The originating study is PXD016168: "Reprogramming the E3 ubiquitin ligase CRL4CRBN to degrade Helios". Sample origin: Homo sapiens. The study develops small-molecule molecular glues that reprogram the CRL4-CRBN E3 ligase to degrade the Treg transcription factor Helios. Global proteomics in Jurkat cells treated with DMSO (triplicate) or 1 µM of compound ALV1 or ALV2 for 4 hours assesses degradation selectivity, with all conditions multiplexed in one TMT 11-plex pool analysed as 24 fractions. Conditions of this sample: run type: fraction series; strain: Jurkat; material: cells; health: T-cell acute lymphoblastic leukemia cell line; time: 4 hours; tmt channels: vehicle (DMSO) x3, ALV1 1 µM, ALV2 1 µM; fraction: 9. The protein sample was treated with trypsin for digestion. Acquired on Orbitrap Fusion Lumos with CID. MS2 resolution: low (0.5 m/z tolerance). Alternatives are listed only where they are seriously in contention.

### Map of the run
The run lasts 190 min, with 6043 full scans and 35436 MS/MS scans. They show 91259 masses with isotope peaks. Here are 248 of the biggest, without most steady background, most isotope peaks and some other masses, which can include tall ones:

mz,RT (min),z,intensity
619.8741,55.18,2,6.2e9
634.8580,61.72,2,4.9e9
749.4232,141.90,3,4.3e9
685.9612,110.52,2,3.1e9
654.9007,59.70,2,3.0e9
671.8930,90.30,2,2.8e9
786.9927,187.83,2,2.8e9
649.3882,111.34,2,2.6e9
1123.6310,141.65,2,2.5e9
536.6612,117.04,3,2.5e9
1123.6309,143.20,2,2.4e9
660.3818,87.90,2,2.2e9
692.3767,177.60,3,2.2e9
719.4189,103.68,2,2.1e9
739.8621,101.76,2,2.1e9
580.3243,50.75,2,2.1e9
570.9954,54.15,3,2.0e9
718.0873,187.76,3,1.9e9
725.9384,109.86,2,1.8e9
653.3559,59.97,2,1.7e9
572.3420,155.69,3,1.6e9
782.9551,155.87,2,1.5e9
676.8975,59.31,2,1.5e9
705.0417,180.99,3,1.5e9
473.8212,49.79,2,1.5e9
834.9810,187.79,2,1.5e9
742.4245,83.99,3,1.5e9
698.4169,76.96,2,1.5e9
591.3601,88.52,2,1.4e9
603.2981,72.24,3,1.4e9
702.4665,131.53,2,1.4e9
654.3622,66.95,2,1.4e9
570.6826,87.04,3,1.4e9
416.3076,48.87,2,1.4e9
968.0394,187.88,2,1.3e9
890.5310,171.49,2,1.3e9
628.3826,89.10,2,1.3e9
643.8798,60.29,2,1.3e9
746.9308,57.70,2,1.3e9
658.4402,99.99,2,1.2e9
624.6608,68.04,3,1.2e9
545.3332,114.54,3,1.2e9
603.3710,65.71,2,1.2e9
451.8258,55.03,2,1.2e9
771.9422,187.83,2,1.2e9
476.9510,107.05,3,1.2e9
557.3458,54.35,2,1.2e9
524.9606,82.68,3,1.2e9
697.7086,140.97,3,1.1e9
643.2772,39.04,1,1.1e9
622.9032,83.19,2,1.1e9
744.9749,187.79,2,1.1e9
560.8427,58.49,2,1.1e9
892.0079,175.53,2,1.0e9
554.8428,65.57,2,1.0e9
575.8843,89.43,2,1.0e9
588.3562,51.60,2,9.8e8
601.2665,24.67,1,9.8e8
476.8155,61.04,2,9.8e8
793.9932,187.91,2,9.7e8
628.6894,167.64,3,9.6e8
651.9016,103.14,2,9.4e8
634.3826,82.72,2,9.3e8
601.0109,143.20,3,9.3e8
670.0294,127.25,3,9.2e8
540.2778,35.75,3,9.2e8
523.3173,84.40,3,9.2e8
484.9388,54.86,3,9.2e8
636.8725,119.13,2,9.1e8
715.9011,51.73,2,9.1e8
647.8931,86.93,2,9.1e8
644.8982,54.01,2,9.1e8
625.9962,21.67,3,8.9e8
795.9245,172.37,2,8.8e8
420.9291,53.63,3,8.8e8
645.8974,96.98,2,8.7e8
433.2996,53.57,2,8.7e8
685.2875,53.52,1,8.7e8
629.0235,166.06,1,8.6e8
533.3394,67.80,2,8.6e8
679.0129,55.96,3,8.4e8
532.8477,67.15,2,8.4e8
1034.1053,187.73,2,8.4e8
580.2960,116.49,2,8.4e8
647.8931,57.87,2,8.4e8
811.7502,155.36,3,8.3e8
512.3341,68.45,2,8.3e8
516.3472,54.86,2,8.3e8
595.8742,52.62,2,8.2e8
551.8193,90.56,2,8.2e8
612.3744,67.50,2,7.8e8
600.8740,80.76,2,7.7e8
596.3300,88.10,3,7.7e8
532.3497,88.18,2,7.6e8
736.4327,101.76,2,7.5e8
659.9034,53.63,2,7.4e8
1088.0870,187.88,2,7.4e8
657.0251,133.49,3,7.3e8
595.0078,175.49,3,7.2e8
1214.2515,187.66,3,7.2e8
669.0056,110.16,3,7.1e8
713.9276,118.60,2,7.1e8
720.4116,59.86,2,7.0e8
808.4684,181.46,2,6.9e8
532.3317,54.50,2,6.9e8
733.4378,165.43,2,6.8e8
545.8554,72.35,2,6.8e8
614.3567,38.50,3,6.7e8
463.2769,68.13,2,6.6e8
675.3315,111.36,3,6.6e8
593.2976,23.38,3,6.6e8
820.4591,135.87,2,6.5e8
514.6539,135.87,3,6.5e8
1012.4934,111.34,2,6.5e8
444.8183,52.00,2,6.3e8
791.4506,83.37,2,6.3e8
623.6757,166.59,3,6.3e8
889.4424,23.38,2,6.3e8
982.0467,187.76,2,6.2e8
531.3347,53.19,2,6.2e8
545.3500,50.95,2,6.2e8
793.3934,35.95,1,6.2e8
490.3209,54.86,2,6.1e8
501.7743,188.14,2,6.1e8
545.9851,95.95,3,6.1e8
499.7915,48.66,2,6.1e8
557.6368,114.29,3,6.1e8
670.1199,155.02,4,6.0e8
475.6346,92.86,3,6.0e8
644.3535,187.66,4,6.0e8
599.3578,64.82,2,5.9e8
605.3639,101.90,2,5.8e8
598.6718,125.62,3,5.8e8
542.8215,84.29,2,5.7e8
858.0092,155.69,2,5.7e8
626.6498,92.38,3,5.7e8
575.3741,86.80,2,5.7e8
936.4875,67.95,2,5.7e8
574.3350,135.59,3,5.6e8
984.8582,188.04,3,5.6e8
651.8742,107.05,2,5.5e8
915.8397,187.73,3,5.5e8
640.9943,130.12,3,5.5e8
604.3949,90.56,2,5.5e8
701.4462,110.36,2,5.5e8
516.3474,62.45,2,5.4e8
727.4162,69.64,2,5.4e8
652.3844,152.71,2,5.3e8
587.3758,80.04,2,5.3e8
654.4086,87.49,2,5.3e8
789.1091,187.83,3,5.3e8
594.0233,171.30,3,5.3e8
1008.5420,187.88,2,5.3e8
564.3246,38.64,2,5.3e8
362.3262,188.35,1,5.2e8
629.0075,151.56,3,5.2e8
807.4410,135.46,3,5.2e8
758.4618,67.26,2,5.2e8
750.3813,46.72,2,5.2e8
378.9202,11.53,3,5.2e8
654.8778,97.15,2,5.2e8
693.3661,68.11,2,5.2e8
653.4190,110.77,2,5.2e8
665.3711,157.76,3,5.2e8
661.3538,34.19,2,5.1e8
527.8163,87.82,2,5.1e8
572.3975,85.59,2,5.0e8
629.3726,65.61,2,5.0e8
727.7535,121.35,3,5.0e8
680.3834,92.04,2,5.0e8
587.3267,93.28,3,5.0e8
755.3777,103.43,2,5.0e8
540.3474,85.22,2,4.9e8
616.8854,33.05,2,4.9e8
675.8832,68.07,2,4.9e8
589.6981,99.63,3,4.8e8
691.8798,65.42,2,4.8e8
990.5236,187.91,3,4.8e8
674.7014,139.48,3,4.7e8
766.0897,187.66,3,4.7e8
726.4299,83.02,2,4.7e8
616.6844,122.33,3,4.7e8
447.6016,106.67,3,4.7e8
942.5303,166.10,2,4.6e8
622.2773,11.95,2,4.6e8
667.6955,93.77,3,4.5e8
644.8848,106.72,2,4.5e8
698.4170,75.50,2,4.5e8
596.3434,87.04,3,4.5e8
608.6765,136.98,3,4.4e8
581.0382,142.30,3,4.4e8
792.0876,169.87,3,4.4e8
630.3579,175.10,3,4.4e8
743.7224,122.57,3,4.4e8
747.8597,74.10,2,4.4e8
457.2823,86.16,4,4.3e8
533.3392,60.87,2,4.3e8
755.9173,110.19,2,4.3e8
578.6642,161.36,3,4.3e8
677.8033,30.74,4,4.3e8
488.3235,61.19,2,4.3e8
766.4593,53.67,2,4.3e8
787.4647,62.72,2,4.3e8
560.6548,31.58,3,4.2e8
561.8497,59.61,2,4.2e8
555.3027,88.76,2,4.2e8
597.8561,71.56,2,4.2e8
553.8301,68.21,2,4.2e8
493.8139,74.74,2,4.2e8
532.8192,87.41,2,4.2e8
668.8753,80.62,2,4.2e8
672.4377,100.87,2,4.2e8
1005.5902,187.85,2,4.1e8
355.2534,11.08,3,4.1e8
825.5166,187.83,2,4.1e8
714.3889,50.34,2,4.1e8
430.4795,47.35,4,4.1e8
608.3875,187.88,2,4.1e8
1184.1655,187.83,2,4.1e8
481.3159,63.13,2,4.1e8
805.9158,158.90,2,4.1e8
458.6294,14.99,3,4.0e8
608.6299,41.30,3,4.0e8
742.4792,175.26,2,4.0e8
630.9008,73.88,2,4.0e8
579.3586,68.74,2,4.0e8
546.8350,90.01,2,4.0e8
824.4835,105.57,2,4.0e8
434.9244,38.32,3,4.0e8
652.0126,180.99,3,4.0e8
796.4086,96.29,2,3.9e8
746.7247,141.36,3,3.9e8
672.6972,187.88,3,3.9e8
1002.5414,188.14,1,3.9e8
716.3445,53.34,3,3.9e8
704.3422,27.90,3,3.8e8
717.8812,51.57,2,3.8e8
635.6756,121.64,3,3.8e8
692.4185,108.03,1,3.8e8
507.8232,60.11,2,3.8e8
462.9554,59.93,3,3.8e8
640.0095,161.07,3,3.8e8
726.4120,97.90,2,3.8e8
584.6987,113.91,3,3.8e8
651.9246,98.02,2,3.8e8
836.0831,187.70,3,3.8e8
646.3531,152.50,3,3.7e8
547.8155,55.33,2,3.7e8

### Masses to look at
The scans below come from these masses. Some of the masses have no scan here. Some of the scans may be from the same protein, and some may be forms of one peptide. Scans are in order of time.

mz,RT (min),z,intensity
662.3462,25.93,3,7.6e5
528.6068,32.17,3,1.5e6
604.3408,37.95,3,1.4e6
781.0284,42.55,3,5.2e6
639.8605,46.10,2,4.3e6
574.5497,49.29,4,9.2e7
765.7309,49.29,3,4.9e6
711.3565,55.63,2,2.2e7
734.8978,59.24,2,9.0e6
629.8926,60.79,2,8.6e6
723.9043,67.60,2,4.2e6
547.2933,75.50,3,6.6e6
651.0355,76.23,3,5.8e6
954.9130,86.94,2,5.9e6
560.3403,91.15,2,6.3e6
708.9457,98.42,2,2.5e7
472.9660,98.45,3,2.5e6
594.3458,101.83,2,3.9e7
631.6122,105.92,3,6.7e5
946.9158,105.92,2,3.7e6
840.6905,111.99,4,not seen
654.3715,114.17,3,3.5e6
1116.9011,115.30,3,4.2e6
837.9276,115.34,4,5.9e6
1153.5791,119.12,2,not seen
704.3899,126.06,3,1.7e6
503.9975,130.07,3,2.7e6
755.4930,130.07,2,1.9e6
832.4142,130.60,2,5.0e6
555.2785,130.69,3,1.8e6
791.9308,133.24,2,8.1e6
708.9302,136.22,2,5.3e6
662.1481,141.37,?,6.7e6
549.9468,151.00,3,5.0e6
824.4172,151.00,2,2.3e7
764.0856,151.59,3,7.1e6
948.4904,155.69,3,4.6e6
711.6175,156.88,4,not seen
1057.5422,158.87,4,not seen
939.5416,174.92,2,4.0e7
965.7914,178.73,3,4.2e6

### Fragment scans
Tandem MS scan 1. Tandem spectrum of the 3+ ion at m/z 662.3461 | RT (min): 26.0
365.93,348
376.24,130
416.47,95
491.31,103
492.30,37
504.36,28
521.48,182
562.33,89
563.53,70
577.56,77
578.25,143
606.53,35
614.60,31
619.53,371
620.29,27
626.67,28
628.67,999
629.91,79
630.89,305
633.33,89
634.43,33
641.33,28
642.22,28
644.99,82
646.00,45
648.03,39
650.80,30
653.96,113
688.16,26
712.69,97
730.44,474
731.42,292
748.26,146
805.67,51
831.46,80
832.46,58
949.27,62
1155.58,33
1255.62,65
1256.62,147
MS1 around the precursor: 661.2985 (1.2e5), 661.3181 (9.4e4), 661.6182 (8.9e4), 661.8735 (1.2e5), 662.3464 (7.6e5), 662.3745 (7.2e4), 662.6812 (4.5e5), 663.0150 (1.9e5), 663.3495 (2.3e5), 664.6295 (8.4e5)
Labelled peaks:
- y1 +K[+229.1629], 376.24
- y2 +D, 491.31
- y3 +A, 562.33
- y4 +A, 633.33
- y5 +P, 730.44
- y5++, 365.93
- y6 +T, 831.46
- y6++, 416.47
- b8++, 578.25
- b9 +T, 1255.62
- b9++, 628.67
- b11++ +PA, 712.69
- b12++ +A, 748.26
- b9-H2O++, 619.53
- b7++ or y8-H2O++, 521.48
- y2 M+1, 492.30
- y4 M+1, 634.43
- y5 M+1, 731.42
Best hit: [+229.1629]-HEEEATDITPAADK[+229.1629]
Conf.: 0.99
Source protein: Zinc finger protein 646 (ZNF646, O15015)

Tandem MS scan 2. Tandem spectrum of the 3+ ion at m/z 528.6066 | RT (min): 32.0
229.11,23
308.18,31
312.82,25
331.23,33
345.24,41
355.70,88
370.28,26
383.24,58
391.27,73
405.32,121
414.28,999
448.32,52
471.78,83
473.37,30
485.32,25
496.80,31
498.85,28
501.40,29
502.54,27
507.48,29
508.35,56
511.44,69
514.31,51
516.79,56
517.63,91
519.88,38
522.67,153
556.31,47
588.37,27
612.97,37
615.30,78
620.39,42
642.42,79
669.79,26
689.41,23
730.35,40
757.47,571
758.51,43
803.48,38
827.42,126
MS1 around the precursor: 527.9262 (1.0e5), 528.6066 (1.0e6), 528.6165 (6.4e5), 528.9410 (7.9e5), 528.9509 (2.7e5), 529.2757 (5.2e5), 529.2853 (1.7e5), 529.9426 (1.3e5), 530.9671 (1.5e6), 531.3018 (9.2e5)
Labelled peaks:
- y3 +HAR, 383.24
- y4 +M, 514.31
- y5 +T, 615.30
- y6 +D, 730.35
- y7 +P, 827.42
- y7++, 414.28
- y8++ +D, 471.78
- b1 +[+229.1629]-T, 331.23
- b4 +PTL, 642.42
- b5 +D, 757.47
- b7++ +PD, 485.32
- y2-NH3, 229.11
- y7-H2O++, 405.32
- a3, 501.40
- precursor-H2O+++, 522.67
- b5 M+1, 758.51
Best hit: [+229.1629]-TPTLDPDTMHAR
Conf.: 0.99
Source protein: Tripartite motif-containing protein 14 (TRIM14, Q14142)

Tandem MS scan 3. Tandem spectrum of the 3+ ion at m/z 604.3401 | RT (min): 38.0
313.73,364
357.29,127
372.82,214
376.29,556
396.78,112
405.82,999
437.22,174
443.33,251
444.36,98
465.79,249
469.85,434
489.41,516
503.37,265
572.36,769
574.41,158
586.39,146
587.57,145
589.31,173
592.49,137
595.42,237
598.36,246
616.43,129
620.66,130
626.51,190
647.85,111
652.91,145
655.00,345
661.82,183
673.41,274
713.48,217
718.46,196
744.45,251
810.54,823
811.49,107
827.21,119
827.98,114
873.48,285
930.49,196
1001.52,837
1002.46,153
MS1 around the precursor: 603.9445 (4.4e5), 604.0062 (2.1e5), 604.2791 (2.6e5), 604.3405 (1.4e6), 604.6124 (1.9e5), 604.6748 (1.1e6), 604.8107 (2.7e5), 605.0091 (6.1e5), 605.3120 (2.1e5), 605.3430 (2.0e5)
Labelled peaks:
- y1 +K[+229.1629], 376.29
- y2 +L, 489.41
- y3 +H, 626.51
- y4 +S, 713.48
- y4++, 357.29
- y5 +P, 810.54
- y5++, 405.82
- y7++ +GA, 469.85
- y11++, 655.00
- b3 +[+229.1629]-SAD, 503.37
- b4 +I, 616.43
- b5 +G, 673.41
- b6 +A, 744.45
- b7 +E, 873.48
- b8 +G, 930.49
- b8++, 465.79
- b9 +A, 1001.52
- b12++ +PSH, 661.82
- b13++ +L, 718.46
- b12-H2O++, 652.91
- y7+++ or y3++, 313.73
- b7++ or y11+++, 437.22
- y5 M+1, 811.49
- b9 M+1, 1002.46
Best hit: [+229.1629]-SADIGAEGAPSHLK[+229.1629]
Conf.: 0.99
Source protein: Zinc finger protein 646 (ZNF646, O15015)

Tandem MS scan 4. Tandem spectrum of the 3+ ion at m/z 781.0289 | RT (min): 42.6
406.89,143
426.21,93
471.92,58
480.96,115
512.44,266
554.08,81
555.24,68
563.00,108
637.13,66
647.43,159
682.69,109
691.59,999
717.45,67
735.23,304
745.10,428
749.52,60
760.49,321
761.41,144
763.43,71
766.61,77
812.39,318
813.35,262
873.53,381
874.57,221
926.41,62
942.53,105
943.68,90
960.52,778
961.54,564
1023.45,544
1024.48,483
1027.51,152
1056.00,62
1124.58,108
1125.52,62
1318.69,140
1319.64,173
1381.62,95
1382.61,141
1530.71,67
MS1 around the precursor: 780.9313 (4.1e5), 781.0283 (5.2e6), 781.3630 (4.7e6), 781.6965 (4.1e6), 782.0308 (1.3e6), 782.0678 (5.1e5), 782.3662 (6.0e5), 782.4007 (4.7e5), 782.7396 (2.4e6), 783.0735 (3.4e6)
Labelled peaks:
- y4, 426.21
- y7 +PC[+57.0215]E, 812.39
- y7++, 406.89
- y8 +N, 926.41
- y9 +P, 1023.45
- y9++, 512.44
- y10 +T, 1124.58
- y10++, 563.00
- y12 +PC[+57.0215], 1381.62
- y12++, 691.59
- y13++ +S, 735.23
- b3 +[+229.1629]-QC[+57.0215]E, 647.43
- b4 +L, 760.49
- b5 +L, 873.53
- b6 +S, 960.52
- b6++, 480.96
- b9 +PC[+57.0215]T, 1318.69
- b6-H2O, 942.53
- b4 M+1, 761.41
- b5 M+1, 874.57
- b6 M+1, 961.54
- y10 M+1, 1125.52
Best hit: [+229.1629]-QC[+57.0215]ELLSPC[+57.0215]TPNPC[+57.0215]EHGGR
Conf.: 0.99
Source protein: Neurogenic locus notch homolog protein 3 (NOTCH3, Q9UM47)

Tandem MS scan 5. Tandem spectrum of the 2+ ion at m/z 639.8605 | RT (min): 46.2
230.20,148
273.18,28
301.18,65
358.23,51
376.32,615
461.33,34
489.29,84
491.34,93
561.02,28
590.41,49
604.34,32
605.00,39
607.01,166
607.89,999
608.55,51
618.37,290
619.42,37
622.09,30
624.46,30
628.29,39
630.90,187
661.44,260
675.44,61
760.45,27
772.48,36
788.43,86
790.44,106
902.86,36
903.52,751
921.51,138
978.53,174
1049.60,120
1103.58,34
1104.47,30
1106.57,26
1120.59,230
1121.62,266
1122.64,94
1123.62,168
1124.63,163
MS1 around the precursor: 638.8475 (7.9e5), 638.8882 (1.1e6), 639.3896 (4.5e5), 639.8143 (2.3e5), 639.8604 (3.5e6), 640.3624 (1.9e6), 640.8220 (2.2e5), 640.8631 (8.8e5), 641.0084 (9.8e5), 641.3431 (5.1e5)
Labelled peaks:
- y1 +K[+229.1629], 376.32
- y2 +D, 491.34
- y3 +L, 604.34
- y4 +G, 661.44
- y5 +E, 790.44
- y6 +M, 921.51
- y7 +G, 978.53
- b1 +[+229.1629]-A, 301.18
- b2 +G, 358.23
- b3 +M, 489.29
- b4 +E, 618.37
- b5 +G, 675.44
- b6 +L, 788.43
- b7 +D, 903.52
- y5-H2O, 772.48
- a1, 273.18
- a3, 461.33
- a4, 590.41
- a6, 760.45
- precursor-H2O++, 630.90
- b4 M+1, 619.42
Best hit: [+229.1629]-AGMEGLDK[+229.1629]
Conf.: 0.99
Source protein: DNA polymerase kappa (POLK, Q9UBT6)

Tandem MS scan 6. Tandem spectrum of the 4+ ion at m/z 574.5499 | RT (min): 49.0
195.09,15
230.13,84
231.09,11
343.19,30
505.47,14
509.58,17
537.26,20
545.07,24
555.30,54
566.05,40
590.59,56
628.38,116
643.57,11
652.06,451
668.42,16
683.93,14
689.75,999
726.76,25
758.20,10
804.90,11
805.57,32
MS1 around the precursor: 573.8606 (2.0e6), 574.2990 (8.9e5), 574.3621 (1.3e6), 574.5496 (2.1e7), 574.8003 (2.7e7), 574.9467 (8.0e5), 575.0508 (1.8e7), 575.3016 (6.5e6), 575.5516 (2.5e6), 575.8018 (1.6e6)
Labelled peaks:
- y12+++, 590.59
- y13+++ +I, 628.38
- y14+++ +A, 652.06
- b2 +TQ, 230.13
- b3 +I, 343.19
- b12++ or y15+++, 689.75
Best hit: TQIAIC[+57.0215]PNNHEVHIYEK[+229.1629]
Conf.: 0.99
Source protein: Actin-related protein 2/3 complex subunit 1B (ARPC1B, O15143)

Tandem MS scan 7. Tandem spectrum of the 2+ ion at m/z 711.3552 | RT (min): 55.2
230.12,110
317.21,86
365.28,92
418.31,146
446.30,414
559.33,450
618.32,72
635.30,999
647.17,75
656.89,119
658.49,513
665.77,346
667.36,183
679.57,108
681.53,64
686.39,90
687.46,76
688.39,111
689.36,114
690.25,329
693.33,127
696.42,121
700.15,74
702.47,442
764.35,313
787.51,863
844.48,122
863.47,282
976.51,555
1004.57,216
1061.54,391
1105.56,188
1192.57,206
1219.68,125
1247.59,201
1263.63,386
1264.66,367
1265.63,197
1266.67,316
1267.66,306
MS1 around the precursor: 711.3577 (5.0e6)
Labelled peaks:
- y5, 635.30
- y6 +E, 764.35
- y7 +V, 863.47
- y8 +L, 976.51
- y9 +E, 1105.56
- b1 +[+229.1629]-S, 317.21
- b2 +E, 446.30
- b3 +L, 559.33
- b4 +V, 658.49
- b5 +E, 787.51
- b6 +G, 844.48
- b7 +C[+57.0215], 1004.57
- b8 +G, 1061.54
- b9 +W, 1247.59
- y5-NH3, 618.32
- a9, 1219.68
- y3 or a2, 418.31
- precursor-H2O++, 702.47
Best hit: [+229.1629]-SELVEGC[+57.0215]GWR
Conf.: 0.99
Source protein: Tripartite motif-containing protein 14 (TRIM14, Q14142)

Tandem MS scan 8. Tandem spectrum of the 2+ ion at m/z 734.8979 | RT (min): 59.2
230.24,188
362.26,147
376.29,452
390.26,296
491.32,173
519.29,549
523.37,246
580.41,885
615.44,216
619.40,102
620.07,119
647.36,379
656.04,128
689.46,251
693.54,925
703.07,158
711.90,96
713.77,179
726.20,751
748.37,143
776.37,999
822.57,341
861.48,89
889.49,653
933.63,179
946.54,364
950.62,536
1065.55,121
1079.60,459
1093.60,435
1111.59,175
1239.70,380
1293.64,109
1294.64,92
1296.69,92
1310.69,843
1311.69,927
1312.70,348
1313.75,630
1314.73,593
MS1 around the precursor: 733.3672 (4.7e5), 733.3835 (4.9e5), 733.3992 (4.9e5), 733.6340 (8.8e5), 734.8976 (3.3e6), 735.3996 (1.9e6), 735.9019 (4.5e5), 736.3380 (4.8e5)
Labelled peaks:
- y1 +K[+229.1629], 376.29
- y2 +F, 523.37
- y3 +G, 580.41
- y4 +L, 693.54
- y5 +E, 822.57
- y6 +Q, 950.62
- y7 +E, 1079.60
- b1 +[+229.1629]-C[+57.0215], 390.26
- b2 +E, 519.29
- b3 +Q, 647.36
- b4 +E, 776.37
- b5 +L, 889.49
- b6 +G, 946.54
- b7 +F, 1093.60
- y6-NH3, 933.63
- a1, 362.26
- a2, 491.32
- a3, 619.40
- a4, 748.37
- a5, 861.48
- a7, 1065.55
- precursor-H2O++, 726.20
Best hit: [+229.1629]-C[+57.0215]EQELGFK[+229.1629]
Conf.: 0.99
Source protein: WD repeat-containing protein 53 (WDR53, Q7Z5U6)

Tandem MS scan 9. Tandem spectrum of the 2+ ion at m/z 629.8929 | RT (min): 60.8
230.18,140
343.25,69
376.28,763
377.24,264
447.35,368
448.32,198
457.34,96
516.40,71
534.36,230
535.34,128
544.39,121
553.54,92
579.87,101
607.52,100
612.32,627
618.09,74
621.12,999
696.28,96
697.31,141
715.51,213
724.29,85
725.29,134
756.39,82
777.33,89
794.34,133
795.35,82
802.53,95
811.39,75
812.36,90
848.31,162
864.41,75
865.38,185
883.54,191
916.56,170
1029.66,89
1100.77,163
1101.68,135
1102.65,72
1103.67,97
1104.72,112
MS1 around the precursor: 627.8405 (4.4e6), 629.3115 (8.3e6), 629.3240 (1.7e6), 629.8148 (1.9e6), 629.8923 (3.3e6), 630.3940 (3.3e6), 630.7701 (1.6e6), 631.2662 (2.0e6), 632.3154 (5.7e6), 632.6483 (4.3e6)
Labelled peaks:
- y1 +K[+229.1629], 376.28
- y4 +PLE, 715.51
- y5 +S, 802.53
- y6 +N, 916.56
- b1 +[+229.1629]-L, 343.25
- b2 +N, 457.34
- b3 +S, 544.39
- b6 +PLE, 883.54
- a3, 516.40
- precursor-H2O++, 621.12
- y1 M+1, 377.24
Best hit: [+229.1629]-LNSPLEK[+229.1629]
Conf.: 0.65
Lower-ranked matches: [+229.1629]-IGGSPEIK[+229.1629] 0.25
The fragments do not clearly separate these candidates.
Source protein: Fanconi anemia group J protein (BRIP1, Q9BX63), if the peptide is right

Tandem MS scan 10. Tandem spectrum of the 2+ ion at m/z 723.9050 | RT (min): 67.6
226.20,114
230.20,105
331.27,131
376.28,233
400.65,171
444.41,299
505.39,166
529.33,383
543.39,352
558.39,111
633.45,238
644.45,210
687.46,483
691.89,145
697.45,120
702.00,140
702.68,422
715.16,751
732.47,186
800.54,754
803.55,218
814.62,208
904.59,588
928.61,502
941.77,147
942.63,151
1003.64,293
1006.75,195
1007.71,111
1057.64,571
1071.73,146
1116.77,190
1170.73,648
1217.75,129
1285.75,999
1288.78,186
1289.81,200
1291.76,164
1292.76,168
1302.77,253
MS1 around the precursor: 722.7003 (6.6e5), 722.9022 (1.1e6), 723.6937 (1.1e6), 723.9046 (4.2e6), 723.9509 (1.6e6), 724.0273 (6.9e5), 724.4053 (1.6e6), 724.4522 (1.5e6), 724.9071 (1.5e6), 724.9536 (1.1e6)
Labelled peaks:
- y1 +K[+229.1629], 376.28
- y2 +E, 505.39
- y3 +Q, 633.45
- y5 +GL, 803.55
- b4, 644.45
- b6 +GL, 814.62
- b7 +Q, 942.63
- b8 +E, 1071.73
- precursor-H2O++, 715.16
Best hit: [+229.1629]-MPGEGLQEK[+229.1629]
Conf.: 0.98
Source protein: EF-hand calcium-binding domain-containing protein 5 (EFCAB5, A4FU69)

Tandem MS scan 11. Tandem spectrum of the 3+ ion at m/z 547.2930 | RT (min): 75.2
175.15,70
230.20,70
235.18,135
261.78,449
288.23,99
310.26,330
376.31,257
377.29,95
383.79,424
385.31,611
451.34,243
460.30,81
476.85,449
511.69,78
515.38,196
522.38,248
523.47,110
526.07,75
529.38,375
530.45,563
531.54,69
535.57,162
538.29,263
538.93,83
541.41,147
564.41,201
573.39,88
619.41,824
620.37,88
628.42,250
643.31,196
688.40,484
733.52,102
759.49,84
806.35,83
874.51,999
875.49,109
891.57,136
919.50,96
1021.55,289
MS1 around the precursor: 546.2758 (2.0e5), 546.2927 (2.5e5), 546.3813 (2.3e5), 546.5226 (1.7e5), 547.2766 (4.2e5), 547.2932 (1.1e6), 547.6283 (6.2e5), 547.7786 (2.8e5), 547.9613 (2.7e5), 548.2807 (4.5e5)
Labelled peaks:
- y1 +R, 175.15
- y2 +L, 288.23
- y3 +P, 385.31
- y4 +H, 522.38
- y4++, 261.78
- y5 +P, 619.41
- y5++, 310.26
- y6++ +F, 383.79
- y8++ +AD, 476.85
- b2 +[+229.1629]-TE, 460.30
- b3 +I, 573.39
- b4 +D, 688.40
- b5 +A, 759.49
- b6 +D, 874.51
- b7 +F, 1021.55
- b7++, 511.69
- b9++ +PH, 628.42
- b11++ +PL, 733.52
- y9-NH3++, 526.07
- precursor-H2O+++, 541.41
- y4 M+1, 523.47
- y5 M+1, 620.37
- b6 M+1, 875.49
Best hit: [+229.1629]-TEIDADFPHPLR
Conf.: 0.99
Source protein: DNA polymerase kappa (POLK, Q9UBT6)

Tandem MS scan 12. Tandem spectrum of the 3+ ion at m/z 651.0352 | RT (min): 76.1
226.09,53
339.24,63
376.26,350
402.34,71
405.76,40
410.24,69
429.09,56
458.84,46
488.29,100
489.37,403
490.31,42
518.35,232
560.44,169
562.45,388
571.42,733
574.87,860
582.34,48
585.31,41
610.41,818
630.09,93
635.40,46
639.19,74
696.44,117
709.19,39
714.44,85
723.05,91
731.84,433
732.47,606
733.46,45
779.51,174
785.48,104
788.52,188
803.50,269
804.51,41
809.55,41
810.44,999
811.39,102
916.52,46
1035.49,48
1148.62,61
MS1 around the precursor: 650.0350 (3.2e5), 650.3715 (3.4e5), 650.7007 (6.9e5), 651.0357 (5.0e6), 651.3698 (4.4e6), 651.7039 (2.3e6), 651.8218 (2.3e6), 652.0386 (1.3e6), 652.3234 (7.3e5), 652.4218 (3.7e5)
Labelled peaks:
- y1 +K[+229.1629], 376.26
- y2 +L, 489.37
- y3 +A, 560.44
- y5 +N[+0.9840]G, 732.47
- y6 +A, 803.50
- y6++, 402.34
- y7 +L, 916.52
- y7++, 458.84
- y9++ +PQ, 571.42
- y10++ +Q, 635.40
- b2 +[+229.1629]-EE, 488.29
- b3 +P, 585.31
- b5 +PQ, 810.44
- b5++, 405.76
- b7 +PQ, 1035.49
- b7++, 518.35
- b8 +L, 1148.62
- b8++, 574.87
- b9++ +A, 610.41
- b11++ +N[+0.9840]G, 696.44
- b12++ +A, 731.84
- y5-H2O, 714.44
- y6-H2O, 785.48
- b12-H2O++, 723.05
- b13-H2O++, 779.51
- y2 M+1, 490.31
- y5 M+1, 733.46
- y6 M+1, 804.51
- b5 M+1, 811.39
Best hit: [+229.1629]-EEPPQPQLAN[+0.9840]GALK[+229.1629]
Conf.: 0.98
Source protein: GEL complex subunit OPTI (RAB5IF, Q9BUV8)

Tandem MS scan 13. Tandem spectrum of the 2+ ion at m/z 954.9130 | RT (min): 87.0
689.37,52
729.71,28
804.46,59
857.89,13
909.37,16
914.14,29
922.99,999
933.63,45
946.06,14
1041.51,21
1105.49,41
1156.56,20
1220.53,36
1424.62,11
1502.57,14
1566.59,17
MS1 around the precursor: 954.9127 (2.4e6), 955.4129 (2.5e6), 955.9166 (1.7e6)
Labelled peaks:
- y8, 1105.49
- y9 +D, 1220.53
- y12 +C[+57.0215]AD, 1566.59
- b4, 689.37
- b5 +D, 804.46
- b6 +E, 933.63
- b10, 1424.62
Best hit: [+229.1629]-LC[+57.0215]ADDEC[+57.0215]SMLM[+15.9949]YR
Conf.: 0.90
Lower-ranked matches: [+229.1629]-LC[+57.0215]ADDEC[+57.0215]SM[+15.9949]LMYR 0.05
The site of the modification is ambiguous.
Source protein: Transport and Golgi organization protein 1 homolog (MIA3, Q5JRA6)

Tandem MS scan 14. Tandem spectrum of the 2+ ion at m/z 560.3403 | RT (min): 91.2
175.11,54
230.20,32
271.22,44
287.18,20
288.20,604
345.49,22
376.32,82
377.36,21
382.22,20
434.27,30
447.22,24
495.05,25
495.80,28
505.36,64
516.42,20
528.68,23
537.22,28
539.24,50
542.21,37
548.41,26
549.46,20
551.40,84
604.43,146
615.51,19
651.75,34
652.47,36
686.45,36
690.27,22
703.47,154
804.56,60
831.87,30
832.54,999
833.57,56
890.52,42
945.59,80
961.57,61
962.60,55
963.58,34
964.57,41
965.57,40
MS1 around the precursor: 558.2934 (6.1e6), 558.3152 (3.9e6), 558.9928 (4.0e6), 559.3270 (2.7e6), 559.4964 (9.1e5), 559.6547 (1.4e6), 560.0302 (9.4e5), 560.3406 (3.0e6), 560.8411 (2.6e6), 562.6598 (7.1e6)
Labelled peaks:
- y1 +R, 175.11
- y2 +I, 288.20
- y4 +VE, 516.42
- y5 +V, 615.51
- y6 +A, 686.45
- b1 +[+229.1629]-G, 287.18
- b2 +F, 434.27
- b3 +A, 505.36
- b4 +V, 604.43
- b5 +V, 703.47
- b6 +E, 832.54
- b7 +I, 945.59
- y2-NH3, 271.22
- a6, 804.56
- precursor-H2O++, 551.40
Best hit: [+229.1629]-GFAVVEIR
Conf.: 0.99
Source protein: Probable E3 ubiquitin-protein ligase HECTD4 (HECTD4, Q9Y4D8)

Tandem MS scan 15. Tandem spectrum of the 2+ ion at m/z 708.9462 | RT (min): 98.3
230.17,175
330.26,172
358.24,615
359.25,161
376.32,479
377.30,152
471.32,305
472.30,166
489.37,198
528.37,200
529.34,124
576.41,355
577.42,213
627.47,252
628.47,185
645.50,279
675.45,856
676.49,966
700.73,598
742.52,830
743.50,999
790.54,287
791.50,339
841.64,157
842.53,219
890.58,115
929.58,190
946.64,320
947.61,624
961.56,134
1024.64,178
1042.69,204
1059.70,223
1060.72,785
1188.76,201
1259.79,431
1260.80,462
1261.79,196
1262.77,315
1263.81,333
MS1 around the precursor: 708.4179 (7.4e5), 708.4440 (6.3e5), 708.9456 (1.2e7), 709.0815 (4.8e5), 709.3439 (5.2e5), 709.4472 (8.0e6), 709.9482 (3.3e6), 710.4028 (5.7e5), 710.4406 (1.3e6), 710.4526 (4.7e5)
Labelled peaks:
- y1 +K[+229.1629], 376.32
- y2 +I, 489.37
- y3 +S, 576.41
- y4 +V, 675.45
- y5 +D, 790.54
- y7 +GV, 946.64
- y8 +L, 1059.70
- b1 +[+229.1629]-Q, 358.24
- b2 +L, 471.32
- b3 +G, 528.37
- b4 +V, 627.47
- b5 +D, 742.52
- b6 +V, 841.64
- y7-NH3, 929.58
- y8-NH3, 1042.69
- b8-NH3, 1024.64
- a1, 330.26
- y1 M+1, 377.30
Best hit: [+229.1629]-QLGVDVSIK[+229.1629]
Conf.: 0.99
Source protein: Claspin (CLSPN, Q9HAW4)

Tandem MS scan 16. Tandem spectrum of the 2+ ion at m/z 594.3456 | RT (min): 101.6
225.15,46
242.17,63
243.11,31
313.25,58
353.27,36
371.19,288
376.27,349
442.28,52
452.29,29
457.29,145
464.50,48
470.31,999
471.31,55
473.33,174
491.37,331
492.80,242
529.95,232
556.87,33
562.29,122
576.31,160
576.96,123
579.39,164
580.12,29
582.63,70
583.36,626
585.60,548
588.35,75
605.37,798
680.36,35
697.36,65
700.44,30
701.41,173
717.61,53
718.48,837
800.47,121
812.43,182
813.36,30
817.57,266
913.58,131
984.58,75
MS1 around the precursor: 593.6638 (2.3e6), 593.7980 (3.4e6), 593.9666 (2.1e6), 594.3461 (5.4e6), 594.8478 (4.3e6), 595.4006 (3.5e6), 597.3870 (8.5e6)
Labelled peaks:
- y1 +K[+229.1629], 376.27
- y2 +D, 491.37
- y3 +N, 605.37
- y4 +L, 718.48
- y5 +V, 817.57
- y7++ +LQ, 529.95
- b2 +[+42.0106]-SL, 243.11
- b3 +Q, 371.19
- b4 +V, 470.31
- b5 +L, 583.36
- b6 +N, 697.36
- b7 +D, 812.43
- y3-NH3, 588.35
- y4-H2O, 700.44
- y4-NH3, 701.41
- y5-NH3, 800.47
- b2-H2O, 225.15
- b3-H2O, 353.27
- b4-H2O, 452.29
- b6-NH3, 680.36
- a4, 442.28
- y2-H2O or y6++, 473.33
- precursor-H2O++, 585.60
- b4 M+1, 471.31
- b7 M+1, 813.36
Best hit: [+42.0106]-SLQVLNDK[+229.1629]
Conf.: 0.99
Source protein: Transforming acidic coiled-coil-containing protein 3 (TACC3, Q9Y6A5)

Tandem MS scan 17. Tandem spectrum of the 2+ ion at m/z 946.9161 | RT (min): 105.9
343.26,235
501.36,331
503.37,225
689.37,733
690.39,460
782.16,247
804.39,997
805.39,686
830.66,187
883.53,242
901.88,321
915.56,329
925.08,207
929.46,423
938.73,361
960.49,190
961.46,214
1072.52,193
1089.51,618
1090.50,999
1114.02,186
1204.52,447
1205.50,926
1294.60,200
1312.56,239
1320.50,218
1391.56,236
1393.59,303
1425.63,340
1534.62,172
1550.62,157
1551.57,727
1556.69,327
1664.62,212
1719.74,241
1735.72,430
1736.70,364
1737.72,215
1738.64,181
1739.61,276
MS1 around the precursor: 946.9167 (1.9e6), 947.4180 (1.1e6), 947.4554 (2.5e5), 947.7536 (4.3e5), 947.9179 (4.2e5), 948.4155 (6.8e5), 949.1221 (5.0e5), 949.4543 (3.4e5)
Against scan 13, the neutral mass is about 15.99 Da lighter. Shared peaks include that scan's b4 and b5. Moved by the same mass: scan 13's y8 to 1089.51, y9 to 1204.52, y12 to 1550.62.
Labelled peaks:
- y7, 960.49
- y8 +E, 1089.51
- y9 +D, 1204.52
- y12 +C[+57.0215]AD, 1550.62
- b1 +[+229.1629]-L, 343.26
- b2 +C[+57.0215], 503.37
- b4 +AD, 689.37
- b5 +D, 804.39
- y8-NH3, 1072.52
Best hit: [+229.1629]-LC[+57.0215]ADDEC[+57.0215]SMLMYR
Conf.: 0.90
Source protein: Transport and Golgi organization protein 1 homolog (MIA3, Q5JRA6)

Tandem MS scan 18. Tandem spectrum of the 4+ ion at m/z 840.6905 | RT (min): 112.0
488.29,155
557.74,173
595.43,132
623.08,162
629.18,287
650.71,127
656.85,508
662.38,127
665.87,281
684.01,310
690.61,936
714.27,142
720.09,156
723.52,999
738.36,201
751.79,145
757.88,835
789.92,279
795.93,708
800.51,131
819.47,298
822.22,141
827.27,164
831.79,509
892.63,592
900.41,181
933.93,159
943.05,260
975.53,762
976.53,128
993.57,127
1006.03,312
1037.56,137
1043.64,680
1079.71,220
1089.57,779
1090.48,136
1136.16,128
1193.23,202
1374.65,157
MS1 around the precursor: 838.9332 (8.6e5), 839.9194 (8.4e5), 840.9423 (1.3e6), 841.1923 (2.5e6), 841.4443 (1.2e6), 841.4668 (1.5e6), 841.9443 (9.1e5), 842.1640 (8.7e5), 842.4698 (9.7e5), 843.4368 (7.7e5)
Labelled peaks:
- y6, 662.38
- y9 +PDT, 975.53
- y9++, 488.29
- y10 +N, 1089.57
- y13 +N[+0.9840]GI, 1374.65
- y14++ +T, 738.36
- b10++, 665.87
- b11++ +D, 723.52
- b13++ +PG, 800.51
- b15++ +AL, 892.63
- b16++ +T, 943.05
- b16+++, 629.18
- b17++ +T, 993.57
- b19++ +N[+0.9840]G, 1079.71
- b20++ +I, 1136.16
- b20+++, 757.88
- b21++ +N, 1193.23
- b21+++, 795.93
- b27+++, 1006.03
- b28+++ +I, 1043.64
- b24+++ or y18-H2O++, 900.41
- y9 M+1, 976.53
- y10 M+1, 1090.48
Best hit: [+229.1629]-HRPGAQEVLIDPGALTTN[+0.9840]GINPDTSTEIGR
Conf.: 0.85
Source protein: Trafficking protein particle complex subunit 9 (TRAPPC9, Q96Q05)

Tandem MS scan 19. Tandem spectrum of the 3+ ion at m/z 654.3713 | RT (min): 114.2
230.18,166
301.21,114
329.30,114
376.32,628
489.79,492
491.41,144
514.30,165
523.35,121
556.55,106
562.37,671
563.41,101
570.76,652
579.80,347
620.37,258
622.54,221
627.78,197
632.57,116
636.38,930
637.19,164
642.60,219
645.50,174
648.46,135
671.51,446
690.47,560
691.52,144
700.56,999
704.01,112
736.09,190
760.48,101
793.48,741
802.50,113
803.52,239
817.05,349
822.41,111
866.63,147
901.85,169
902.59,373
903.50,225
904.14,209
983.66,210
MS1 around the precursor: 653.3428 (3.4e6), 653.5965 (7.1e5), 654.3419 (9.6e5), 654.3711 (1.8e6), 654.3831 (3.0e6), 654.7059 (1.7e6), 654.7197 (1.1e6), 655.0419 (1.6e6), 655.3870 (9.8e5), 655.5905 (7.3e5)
Labelled peaks:
- y1 +K[+229.1629], 376.32
- y2 +W, 562.37
- y3 +Q, 690.47
- y4 +L, 803.52
- b1 +[+229.1629]-A, 301.21
- b8++, 523.35
- b9++ +L, 579.80
- b10++ +L, 636.38
- b11++ +Q, 700.56
- b12++ +W, 793.48
- y9-H2O++, 622.54
- y10-H2O++, 704.01
- b8-H2O++, 514.30
- precursor-H2O+++, 648.46
- y2 M+1, 563.41
- y3 M+1, 691.52
Best hit: [+229.1629]-AVHYNGSSLLQWK[+229.1629]
Conf.: 0.99
Source protein: Probable E3 ubiquitin-protein ligase HECTD4 (HECTD4, Q9Y4D8)

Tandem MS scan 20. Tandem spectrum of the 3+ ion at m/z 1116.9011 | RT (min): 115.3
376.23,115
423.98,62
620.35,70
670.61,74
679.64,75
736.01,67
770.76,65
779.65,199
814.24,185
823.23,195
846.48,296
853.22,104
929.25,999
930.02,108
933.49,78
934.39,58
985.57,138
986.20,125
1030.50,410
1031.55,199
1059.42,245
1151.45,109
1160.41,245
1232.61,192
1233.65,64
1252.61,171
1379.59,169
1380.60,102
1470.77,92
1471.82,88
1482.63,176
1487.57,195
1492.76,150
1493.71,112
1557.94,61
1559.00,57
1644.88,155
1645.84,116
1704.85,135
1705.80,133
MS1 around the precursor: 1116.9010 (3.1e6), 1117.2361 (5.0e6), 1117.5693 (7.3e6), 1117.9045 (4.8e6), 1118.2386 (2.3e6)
Labelled peaks:
- y1 +K[+229.1629], 376.23
- y3 +ED, 620.35
- y5 +PE, 846.48
- y5++, 423.98
- y6 +S, 933.49
- y7 +P, 1030.50
- y9 +DS, 1232.61
- y10 +F, 1379.59
- y11 +I, 1492.76
- y13 +PD, 1704.85
- y13++, 853.22
- y26++, 1482.63
- b11++, 679.64
- b12 +L, 1470.77
- b12++, 736.01
- b13 +S, 1557.94
- b13++, 779.65
- b14 +S, 1644.88
- b14++, 823.23
- b16++ +PD, 929.25
- b17++ +I, 985.57
- b18++ +F, 1059.42
- b20++ +DS, 1160.41
- b26++, 1487.57
- b22++ or b10-H2O, 1252.61
- y6 M+1, 934.39
- y7 M+1, 1031.55
- y9 M+1, 1233.65
- y10 M+1, 1380.60
- b12 M+1, 1471.82
- y11 M+1, 1493.71
- b13 M+1, 1559.00
- b14 M+1, 1645.84
- y13 M+1, 1705.80
Best hit: [+229.1629]-RPPSQSLTSSSLSSPDIFDSPSPEEDK[+229.1629]
Conf.: 0.99
Source protein: SH3 domain-containing kinase-binding protein 1 (SH3KBP1, Q96B97)

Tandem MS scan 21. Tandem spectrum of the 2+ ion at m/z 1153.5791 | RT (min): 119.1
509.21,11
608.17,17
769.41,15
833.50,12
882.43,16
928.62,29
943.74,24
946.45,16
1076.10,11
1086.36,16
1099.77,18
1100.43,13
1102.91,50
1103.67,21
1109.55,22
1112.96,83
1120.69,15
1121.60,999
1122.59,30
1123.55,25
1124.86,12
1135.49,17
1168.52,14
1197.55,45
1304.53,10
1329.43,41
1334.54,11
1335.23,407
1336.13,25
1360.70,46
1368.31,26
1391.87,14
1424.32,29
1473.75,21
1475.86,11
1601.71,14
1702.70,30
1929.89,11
Labelled peaks:
- y11, 1197.55
- y12 +Y, 1360.70
- y13 +L, 1473.75
- y15 +TQ, 1702.70
- b7, 1109.55
- b6-H2O, 928.62
Best hit: [+229.1629]-M[+15.9949]NLTQLYGSNTAGYIVC[+57.0215]R
Conf.: 0.90
Source protein: Nuclear pore complex protein Nup160 (NUP160, Q12769)

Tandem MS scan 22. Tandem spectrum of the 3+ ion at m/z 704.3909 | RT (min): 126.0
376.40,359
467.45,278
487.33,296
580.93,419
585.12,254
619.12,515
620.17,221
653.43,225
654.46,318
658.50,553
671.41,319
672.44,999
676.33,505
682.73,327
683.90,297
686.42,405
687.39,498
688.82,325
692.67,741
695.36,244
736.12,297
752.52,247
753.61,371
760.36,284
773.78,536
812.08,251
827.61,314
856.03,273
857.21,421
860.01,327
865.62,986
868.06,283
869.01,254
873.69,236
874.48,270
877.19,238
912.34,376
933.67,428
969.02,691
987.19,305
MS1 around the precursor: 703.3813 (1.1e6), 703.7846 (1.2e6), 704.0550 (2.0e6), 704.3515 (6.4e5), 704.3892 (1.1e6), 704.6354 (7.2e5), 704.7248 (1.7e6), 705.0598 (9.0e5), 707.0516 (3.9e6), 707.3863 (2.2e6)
Labelled peaks: none made
Best hit: no peptide assigned

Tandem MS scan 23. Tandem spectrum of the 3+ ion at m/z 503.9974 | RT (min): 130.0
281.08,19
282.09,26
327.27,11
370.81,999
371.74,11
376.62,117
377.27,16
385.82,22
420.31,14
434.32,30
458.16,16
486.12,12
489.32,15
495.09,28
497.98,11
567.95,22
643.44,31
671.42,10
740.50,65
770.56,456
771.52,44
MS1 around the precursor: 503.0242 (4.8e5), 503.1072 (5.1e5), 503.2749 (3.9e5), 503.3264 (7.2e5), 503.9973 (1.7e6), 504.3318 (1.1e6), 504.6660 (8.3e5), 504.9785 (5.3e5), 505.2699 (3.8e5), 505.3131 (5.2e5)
Labelled peaks:
- y4, 643.44
- y5 +P, 740.50
- y5++, 370.81
- b4, 671.42
- b5 +V, 770.56
- b5++, 385.82
- b6++ +P, 434.32
- b9++ +PGI, 567.95
- b5-H2O++, 376.62
- b5 M+1, 771.52
Best hit: [+229.1629]-VQLTVPPGIK[+229.1629]
Conf.: 0.99
Source protein: Transport and Golgi organization protein 1 homolog (MIA3, Q5JRA6)

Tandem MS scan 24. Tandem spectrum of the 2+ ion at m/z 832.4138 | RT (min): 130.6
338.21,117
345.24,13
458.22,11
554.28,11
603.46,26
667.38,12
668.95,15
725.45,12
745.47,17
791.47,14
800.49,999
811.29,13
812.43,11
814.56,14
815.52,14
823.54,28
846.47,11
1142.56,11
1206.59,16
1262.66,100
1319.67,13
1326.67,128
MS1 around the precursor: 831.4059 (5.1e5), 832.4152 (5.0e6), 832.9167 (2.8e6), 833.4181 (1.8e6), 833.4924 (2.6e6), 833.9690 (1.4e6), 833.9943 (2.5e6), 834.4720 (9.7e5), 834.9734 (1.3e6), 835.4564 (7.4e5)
Labelled peaks:
- y2 +YR, 338.21
- b1 +[+229.1629]-D, 345.24
- b5, 745.47
- b6 +T, 846.47
- b10, 1326.67
- precursor-H2O++, 823.54
Best hit: [+229.1629]-DISSITM[+15.9949]FADYR
Conf.: 0.90
Source protein: Queuosine 5'-phosphate N-glycosylase/hydrolase (QNG1, Q5T6V5)

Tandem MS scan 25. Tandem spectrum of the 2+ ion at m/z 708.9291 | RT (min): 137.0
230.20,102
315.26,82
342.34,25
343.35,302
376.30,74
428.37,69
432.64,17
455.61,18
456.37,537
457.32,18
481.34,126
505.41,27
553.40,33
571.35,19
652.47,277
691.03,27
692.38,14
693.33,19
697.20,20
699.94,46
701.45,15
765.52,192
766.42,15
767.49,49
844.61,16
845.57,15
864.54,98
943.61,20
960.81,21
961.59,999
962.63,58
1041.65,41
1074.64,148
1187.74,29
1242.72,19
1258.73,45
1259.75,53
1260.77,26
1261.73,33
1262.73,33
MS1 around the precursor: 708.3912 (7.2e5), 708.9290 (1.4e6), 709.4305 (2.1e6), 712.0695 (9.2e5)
Labelled peaks:
- y1 +K[+229.1629], 376.30
- y2 +E, 505.41
- y3 +F, 652.47
- y4 +D, 767.49
- y5 +P, 864.54
- y6 +P, 961.59
- y6++, 481.34
- y7 +L, 1074.64
- b1 +[+229.1629]-L, 343.35
- b2 +L, 456.37
- b3 +P, 553.40
- b5 +PD, 765.52
- b7 +FE, 1041.65
- y6-H2O, 943.61
- a1, 315.26
- a2, 428.37
- precursor-H2O++, 699.94
- b2 M+1, 457.32
- b5 M+1, 766.42
- y6 M+1, 962.63
Best hit: [+229.1629]-LLPPDFEK[+229.1629]
Conf.: 0.99
Source protein: SH3 domain-containing kinase-binding protein 1 (SH3KBP1, Q96B97)

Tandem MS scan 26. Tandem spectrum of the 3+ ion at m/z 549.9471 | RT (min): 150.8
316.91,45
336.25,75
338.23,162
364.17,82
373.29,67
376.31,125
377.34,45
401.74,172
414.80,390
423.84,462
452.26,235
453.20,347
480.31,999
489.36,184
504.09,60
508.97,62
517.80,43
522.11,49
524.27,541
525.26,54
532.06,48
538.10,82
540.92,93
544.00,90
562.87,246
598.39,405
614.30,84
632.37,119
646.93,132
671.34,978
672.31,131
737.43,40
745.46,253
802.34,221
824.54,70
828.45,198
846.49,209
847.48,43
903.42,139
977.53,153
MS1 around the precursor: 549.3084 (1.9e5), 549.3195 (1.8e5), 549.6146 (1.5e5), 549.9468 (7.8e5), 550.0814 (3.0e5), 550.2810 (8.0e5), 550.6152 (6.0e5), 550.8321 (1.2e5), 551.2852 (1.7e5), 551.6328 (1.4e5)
Against scan 24, the neutral mass is about 15.99 Da lighter. Recurring here: that scan's b5, b6 and y2.
Labelled peaks:
- y2 +YR, 338.23
- y3 +D, 453.20
- y4 +A, 524.27
- y5 +F, 671.34
- y5++, 336.25
- y6 +M, 802.34
- y6++, 401.74
- y7 +T, 903.42
- y7++, 452.26
- y8++ +I, 508.97
- b4, 632.37
- b5 +I, 745.46
- b5++, 373.29
- b6 +T, 846.49
- b6++, 423.84
- b7 +M, 977.53
- b7++, 489.36
- b8++ +F, 562.87
- b9++ +A, 598.39
- b11++ +DY, 737.43
- b4-H2O, 614.30
- b6-H2O, 828.45
- b6-H2O++, 414.80
- b7-H2O++, 480.31
- b10-H2O++, 646.93
- y4 M+1, 525.26
- y5 M+1, 672.31
- b6 M+1, 847.48
Best hit: [+229.1629]-DISSITMFADYR
Conf.: 0.99
Source protein: Queuosine 5'-phosphate N-glycosylase/hydrolase (QNG1, Q5T6V5)

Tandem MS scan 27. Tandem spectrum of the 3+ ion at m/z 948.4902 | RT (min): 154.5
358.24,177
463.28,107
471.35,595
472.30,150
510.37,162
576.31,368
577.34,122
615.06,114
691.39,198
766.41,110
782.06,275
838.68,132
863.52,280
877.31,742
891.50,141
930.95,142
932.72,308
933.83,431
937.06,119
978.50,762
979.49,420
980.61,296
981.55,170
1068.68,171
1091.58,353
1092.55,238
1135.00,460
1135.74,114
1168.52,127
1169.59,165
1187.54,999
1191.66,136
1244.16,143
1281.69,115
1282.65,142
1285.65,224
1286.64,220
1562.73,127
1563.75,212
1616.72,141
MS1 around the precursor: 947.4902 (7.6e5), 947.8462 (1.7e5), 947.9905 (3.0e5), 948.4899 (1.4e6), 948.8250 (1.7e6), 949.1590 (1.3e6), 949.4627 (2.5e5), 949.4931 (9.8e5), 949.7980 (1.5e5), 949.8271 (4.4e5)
Labelled peaks:
- y4, 463.28
- y5 +I, 576.31
- y6 +D, 691.39
- y8 +SI, 891.50
- y9 +S, 978.50
- y10 +I, 1091.58
- y11++ +H, 615.06
- y12 +G, 1285.65
- y15 +GGY, 1562.73
- y15++, 782.06
- y16++ +L, 838.68
- y18++ +GM, 932.72
- y23++, 1187.54
- b1 +[+229.1629]-Q, 358.24
- b2 +I, 471.35
- b5 +PPT, 766.41
- b9, 1168.52
- b10 +L, 1281.69
- b15++, 877.31
- b16++ +I, 933.83
- b20++, 1135.00
- b23-H2O++, 1282.65
- b2 M+1, 472.30
- y5 M+1, 577.34
- y9 M+1, 979.49
- y10 M+1, 1092.55
- y12 M+1, 1286.64
Best hit: [+229.1629]-QIPPTVDGMLGGYGHISSIDINSSR
Conf.: 0.99
Source protein: N-terminal Xaa-Pro-Lys N-methyltransferase 1 (NTMT1, Q9BV86)

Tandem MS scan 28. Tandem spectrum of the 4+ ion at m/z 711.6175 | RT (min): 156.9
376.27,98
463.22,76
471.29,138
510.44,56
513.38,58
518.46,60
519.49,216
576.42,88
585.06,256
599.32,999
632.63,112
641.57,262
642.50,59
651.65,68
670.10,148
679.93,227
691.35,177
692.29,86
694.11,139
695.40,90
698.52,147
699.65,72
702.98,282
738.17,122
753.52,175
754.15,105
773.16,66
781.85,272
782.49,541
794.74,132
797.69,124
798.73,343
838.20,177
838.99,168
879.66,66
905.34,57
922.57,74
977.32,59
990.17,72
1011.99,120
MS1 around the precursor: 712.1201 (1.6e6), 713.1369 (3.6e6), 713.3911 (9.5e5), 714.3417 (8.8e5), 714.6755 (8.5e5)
The same neutral mass as scan 27, in a different charge state, but 2 min later. The peaks in common include scan 27's b2, y4, y5, y6 and y15++.
Labelled peaks:
- y4, 463.22
- y5 +I, 576.42
- y6 +D, 691.35
- y14++, 753.52
- y15++ +G, 781.85
- y19++, 990.17
- b2 +[+229.1629]-QI, 471.29
- b8++, 519.49
- b12++, 698.52
- b17++, 977.32
- y6 M+1, 692.29
Best hit: [+229.1629]-QIPPTVDGMLGGYGHISSIDINSSR
Conf.: 0.90
Source protein: N-terminal Xaa-Pro-Lys N-methyltransferase 1 (NTMT1, Q9BV86)

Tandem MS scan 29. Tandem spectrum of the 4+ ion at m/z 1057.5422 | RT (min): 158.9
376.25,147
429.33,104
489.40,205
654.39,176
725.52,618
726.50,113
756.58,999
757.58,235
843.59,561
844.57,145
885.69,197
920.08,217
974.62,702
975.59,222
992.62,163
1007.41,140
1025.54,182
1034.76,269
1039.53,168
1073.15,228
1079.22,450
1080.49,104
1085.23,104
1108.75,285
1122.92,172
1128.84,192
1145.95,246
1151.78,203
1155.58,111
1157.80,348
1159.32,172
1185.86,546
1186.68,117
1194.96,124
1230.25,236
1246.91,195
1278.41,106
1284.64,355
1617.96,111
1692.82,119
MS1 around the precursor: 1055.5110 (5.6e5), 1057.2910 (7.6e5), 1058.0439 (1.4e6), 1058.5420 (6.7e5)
Labelled peaks:
- y1 +K[+229.1629], 376.25
- y2 +L, 489.40
- y5 +PAV, 756.58
- y6 +S, 843.59
- y7 +M, 974.62
- y15++, 920.08
- y18++ +GTA, 1034.76
- y21++ +SSQ, 1185.86
- b2 +[+229.1629]-AQ, 429.33
- b5 +PGA, 654.39
- b6 +A, 725.52
- b9 +PGI, 992.62
- b10 +Y, 1155.58
- b16++, 885.69
- b20++, 1080.49
- b21++ +G, 1108.75
- b22++ +T, 1159.32
- b23++ +A, 1194.96
- b24++ +A, 1230.25
- b25-H2O++, 1278.41
- y29++ or b31-H2O++, 1617.96
- b6 M+1, 726.50
- y5 M+1, 757.58
- y6 M+1, 844.57
Best hit: [+229.1629]-AQPGAAPGIYQQSAEASSSQGTAANSQSYTIMSPAVLK[+229.1629] via the M+1 peak
Conf.: 0.70
Lower-ranked matches: [+229.1629]-AQPGAAPGIYQ[+0.9840]QSAEASSSQGTAANSQSYTIMSPAVLK[+229.1629] 0.10
Source protein: RNA-binding protein 10 (RBM10, P98175), if the peptide is right

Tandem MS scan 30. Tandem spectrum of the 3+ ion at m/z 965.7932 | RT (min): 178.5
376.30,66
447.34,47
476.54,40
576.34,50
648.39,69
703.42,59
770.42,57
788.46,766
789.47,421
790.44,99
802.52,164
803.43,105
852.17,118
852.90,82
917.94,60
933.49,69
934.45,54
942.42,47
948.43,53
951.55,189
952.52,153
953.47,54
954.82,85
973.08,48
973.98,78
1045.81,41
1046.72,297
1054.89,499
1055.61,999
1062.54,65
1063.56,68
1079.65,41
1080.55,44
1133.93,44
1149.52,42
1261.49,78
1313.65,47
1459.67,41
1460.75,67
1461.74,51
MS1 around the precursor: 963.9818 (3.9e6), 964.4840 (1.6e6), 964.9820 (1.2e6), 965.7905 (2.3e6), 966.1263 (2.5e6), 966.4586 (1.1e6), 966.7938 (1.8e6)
Labelled peaks:
- y1 +K[+229.1629], 376.30
- y2 +A, 447.34
- y3 +E, 576.34
- y5 +PD, 788.46
- y6 +Y, 951.55
- y7 +Q, 1079.65
- b4, 703.42
- b5 +V, 802.52
- b8 +MES, 1149.52
- b10 +YF, 1459.67
- b12++ +NE, 852.17
- b15++ +NQY, 1054.89
- y5-H2O, 770.42
- y5 M+1, 789.47
- b5 M+1, 803.43
Best hit: [+229.1629]-EC[+57.0215]LAVMESYFNENQYPDEAK[+229.1629]
Conf.: 0.99
Source protein: Homeobox-containing protein 1 (HMBOX1, Q6NT76)

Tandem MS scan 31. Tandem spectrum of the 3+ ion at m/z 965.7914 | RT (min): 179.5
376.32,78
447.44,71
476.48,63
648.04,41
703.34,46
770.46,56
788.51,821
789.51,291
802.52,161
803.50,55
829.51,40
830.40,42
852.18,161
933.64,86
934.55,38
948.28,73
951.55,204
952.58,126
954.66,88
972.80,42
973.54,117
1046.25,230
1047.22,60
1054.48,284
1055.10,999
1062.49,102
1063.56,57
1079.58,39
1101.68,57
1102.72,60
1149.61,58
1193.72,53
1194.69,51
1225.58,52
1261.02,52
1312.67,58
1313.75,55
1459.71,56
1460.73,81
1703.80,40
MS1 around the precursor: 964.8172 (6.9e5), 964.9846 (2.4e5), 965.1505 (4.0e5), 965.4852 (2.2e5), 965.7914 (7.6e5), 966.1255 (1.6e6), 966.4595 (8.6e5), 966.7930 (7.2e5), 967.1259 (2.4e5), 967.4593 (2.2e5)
Same precursor as scan 30. Shared peaks include scan 30's b10, b12++, b15++, y1, y2, y5, y6 and y7.
Labelled peaks:
- y1 +K[+229.1629], 376.32
- y2 +A, 447.44
- y5 +PDE, 788.51
- y6 +Y, 951.55
- y6++, 476.48
- y7 +Q, 1079.58
- y8 +N, 1193.72
- b4, 703.34
- b5 +V, 802.52
- b7 +ME, 1062.49
- b8 +S, 1149.61
- b9 +Y, 1312.67
- b10 +F, 1459.71
- b12++ +NE, 852.18
- b15++ +NQY, 1054.48
- y5-H2O, 770.46
- b6 or y6-H2O, 933.64
- y5 M+1, 789.51
- b5 M+1, 803.50
- y6 M+1, 952.58
- b7 M+1, 1063.56
- b9 M+1, 1313.75
Best hit: [+229.1629]-EC[+57.0215]LAVMESYFNENQYPDEAK[+229.1629]
Conf.: 0.99
Source protein: Homeobox-containing protein 1 (HMBOX1, Q6NT76)

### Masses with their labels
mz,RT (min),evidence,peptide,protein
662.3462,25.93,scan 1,[+229.1629]-HEEEATDITPAADK[+229.1629],ZNF646
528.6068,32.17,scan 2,[+229.1629]-TPTLDPDTMHAR,TRIM14
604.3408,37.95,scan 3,[+229.1629]-SADIGAEGAPSHLK[+229.1629],ZNF646
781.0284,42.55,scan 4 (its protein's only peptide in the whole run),[+229.1629]-QC[+57.0215]ELLSPC[+57.0215]TPNPC[+57.0215]EHGGR,NOTCH3 (rests on one peptide)
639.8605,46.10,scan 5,[+229.1629]-AGMEGLDK[+229.1629],POLK
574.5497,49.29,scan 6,TQIAIC[+57.0215]PNNHEVHIYEK[+229.1629],ARPC1B
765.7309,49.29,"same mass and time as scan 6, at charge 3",TQIAIC[+57.0215]PNNHEVHIYEK[+229.1629],ARPC1B
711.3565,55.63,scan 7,[+229.1629]-SELVEGC[+57.0215]GWR,TRIM14
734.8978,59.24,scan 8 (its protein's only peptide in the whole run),[+229.1629]-C[+57.0215]EQELGFK[+229.1629],WDR53 (rests on one peptide)
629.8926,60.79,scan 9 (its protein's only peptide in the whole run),[+229.1629]-LNSPLEK[+229.1629] (uncertain),"BRIP1, if the peptide is right (rests on one peptide)"
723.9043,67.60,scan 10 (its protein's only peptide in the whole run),[+229.1629]-MPGEGLQEK[+229.1629],EFCAB5 (rests on one peptide)
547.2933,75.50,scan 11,[+229.1629]-TEIDADFPHPLR,POLK
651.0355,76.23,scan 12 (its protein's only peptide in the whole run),[+229.1629]-EEPPQPQLAN[+0.9840]GALK[+229.1629],RAB5IF (rests on one peptide)
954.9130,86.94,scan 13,[+229.1629]-LC[+57.0215]ADDEC[+57.0215]SMLM[+15.9949]YR (site uncertain),MIA3
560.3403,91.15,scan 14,[+229.1629]-GFAVVEIR,HECTD4
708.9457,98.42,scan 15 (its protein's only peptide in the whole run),[+229.1629]-QLGVDVSIK[+229.1629],CLSPN (rests on one peptide)
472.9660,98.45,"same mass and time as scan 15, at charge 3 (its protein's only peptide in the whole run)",[+229.1629]-QLGVDVSIK[+229.1629],CLSPN (rests on one peptide)
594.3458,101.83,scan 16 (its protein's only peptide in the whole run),[+42.0106]-SLQVLNDK[+229.1629],TACC3 (rests on one peptide)
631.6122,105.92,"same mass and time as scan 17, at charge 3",[+229.1629]-LC[+57.0215]ADDEC[+57.0215]SMLMYR,MIA3
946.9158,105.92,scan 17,[+229.1629]-LC[+57.0215]ADDEC[+57.0215]SMLMYR,MIA3
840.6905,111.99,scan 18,[+229.1629]-HRPGAQEVLIDPGALTTN[+0.9840]GINPDTSTEIGR,TRAPPC9
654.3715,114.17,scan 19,[+229.1629]-AVHYNGSSLLQWK[+229.1629],HECTD4
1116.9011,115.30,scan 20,[+229.1629]-RPPSQSLTSSSLSSPDIFDSPSPEEDK[+229.1629],SH3KBP1
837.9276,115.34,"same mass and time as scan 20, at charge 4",[+229.1629]-RPPSQSLTSSSLSSPDIFDSPSPEEDK[+229.1629],SH3KBP1
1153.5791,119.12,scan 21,[+229.1629]-M[+15.9949]NLTQLYGSNTAGYIVC[+57.0215]R,NUP160
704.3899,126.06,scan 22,not assigned,-
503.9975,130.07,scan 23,[+229.1629]-VQLTVPPGIK[+229.1629],MIA3
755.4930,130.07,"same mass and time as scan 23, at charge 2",[+229.1629]-VQLTVPPGIK[+229.1629],MIA3
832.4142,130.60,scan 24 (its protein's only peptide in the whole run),[+229.1629]-DISSITM[+15.9949]FADYR,QNG1 (rests on one peptide)
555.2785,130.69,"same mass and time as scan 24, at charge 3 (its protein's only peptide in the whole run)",[+229.1629]-DISSITM[+15.9949]FADYR,QNG1 (rests on one peptide)
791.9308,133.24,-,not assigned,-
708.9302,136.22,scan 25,[+229.1629]-LLPPDFEK[+229.1629],SH3KBP1
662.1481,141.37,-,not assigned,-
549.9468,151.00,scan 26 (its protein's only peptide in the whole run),[+229.1629]-DISSITMFADYR,QNG1 (rests on one peptide)
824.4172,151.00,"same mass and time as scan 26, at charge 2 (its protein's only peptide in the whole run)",[+229.1629]-DISSITMFADYR,QNG1 (rests on one peptide)
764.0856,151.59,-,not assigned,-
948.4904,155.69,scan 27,[+229.1629]-QIPPTVDGMLGGYGHISSIDINSSR,NTMT1
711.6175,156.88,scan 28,[+229.1629]-QIPPTVDGMLGGYGHISSIDINSSR,NTMT1
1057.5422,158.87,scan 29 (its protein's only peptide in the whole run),[+229.1629]-AQPGAAPGIYQQSAEASSSQGTAANSQSYTIMSPAVLK[+229.1629] via the M+1 peak (uncertain),"RBM10, if the peptide is right (rests on one peptide)"
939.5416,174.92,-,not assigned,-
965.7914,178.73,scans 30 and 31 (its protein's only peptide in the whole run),[+229.1629]-EC[+57.0215]LAVMESYFNENQYPDEAK[+229.1629],HMBOX1 (rests on one peptide)

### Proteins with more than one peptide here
- Scans 1 and 3: 2 peptides of Zinc finger protein 646 (ZNF646, O15015). These scans cover residues 521-534 and 558-571 of its 1832 residues.
- Scans 2 and 7: 2 peptides of Tripartite motif-containing protein 14 (TRIM14, Q14142). These scans cover residues 14-23 and 268-279 of its 442 residues.
- Scans 5 and 11: 2 peptides of DNA polymerase kappa (POLK, Q9UBT6). These scans cover residues 26-33 and 494-505 of its 870 residues.
- Scans 13, 17 and 23: 2 peptides of Transport and Golgi organization protein 1 homolog (MIA3, Q5JRA6). These scans cover residues 37-49 and 364-373 of its 1907 residues.
- Scans 14 and 19: 2 peptides of Probable E3 ubiquitin-protein ligase HECTD4 (HECTD4, Q9Y4D8). These scans cover residues 2044-2056 and 3166-3173 of its 3996 residues.
- Scans 20 and 25: 2 peptides of SH3 domain-containing kinase-binding protein 1 (SH3KBP1, Q96B97). These scans cover residues 325-332 and 490-516 of its 665 residues.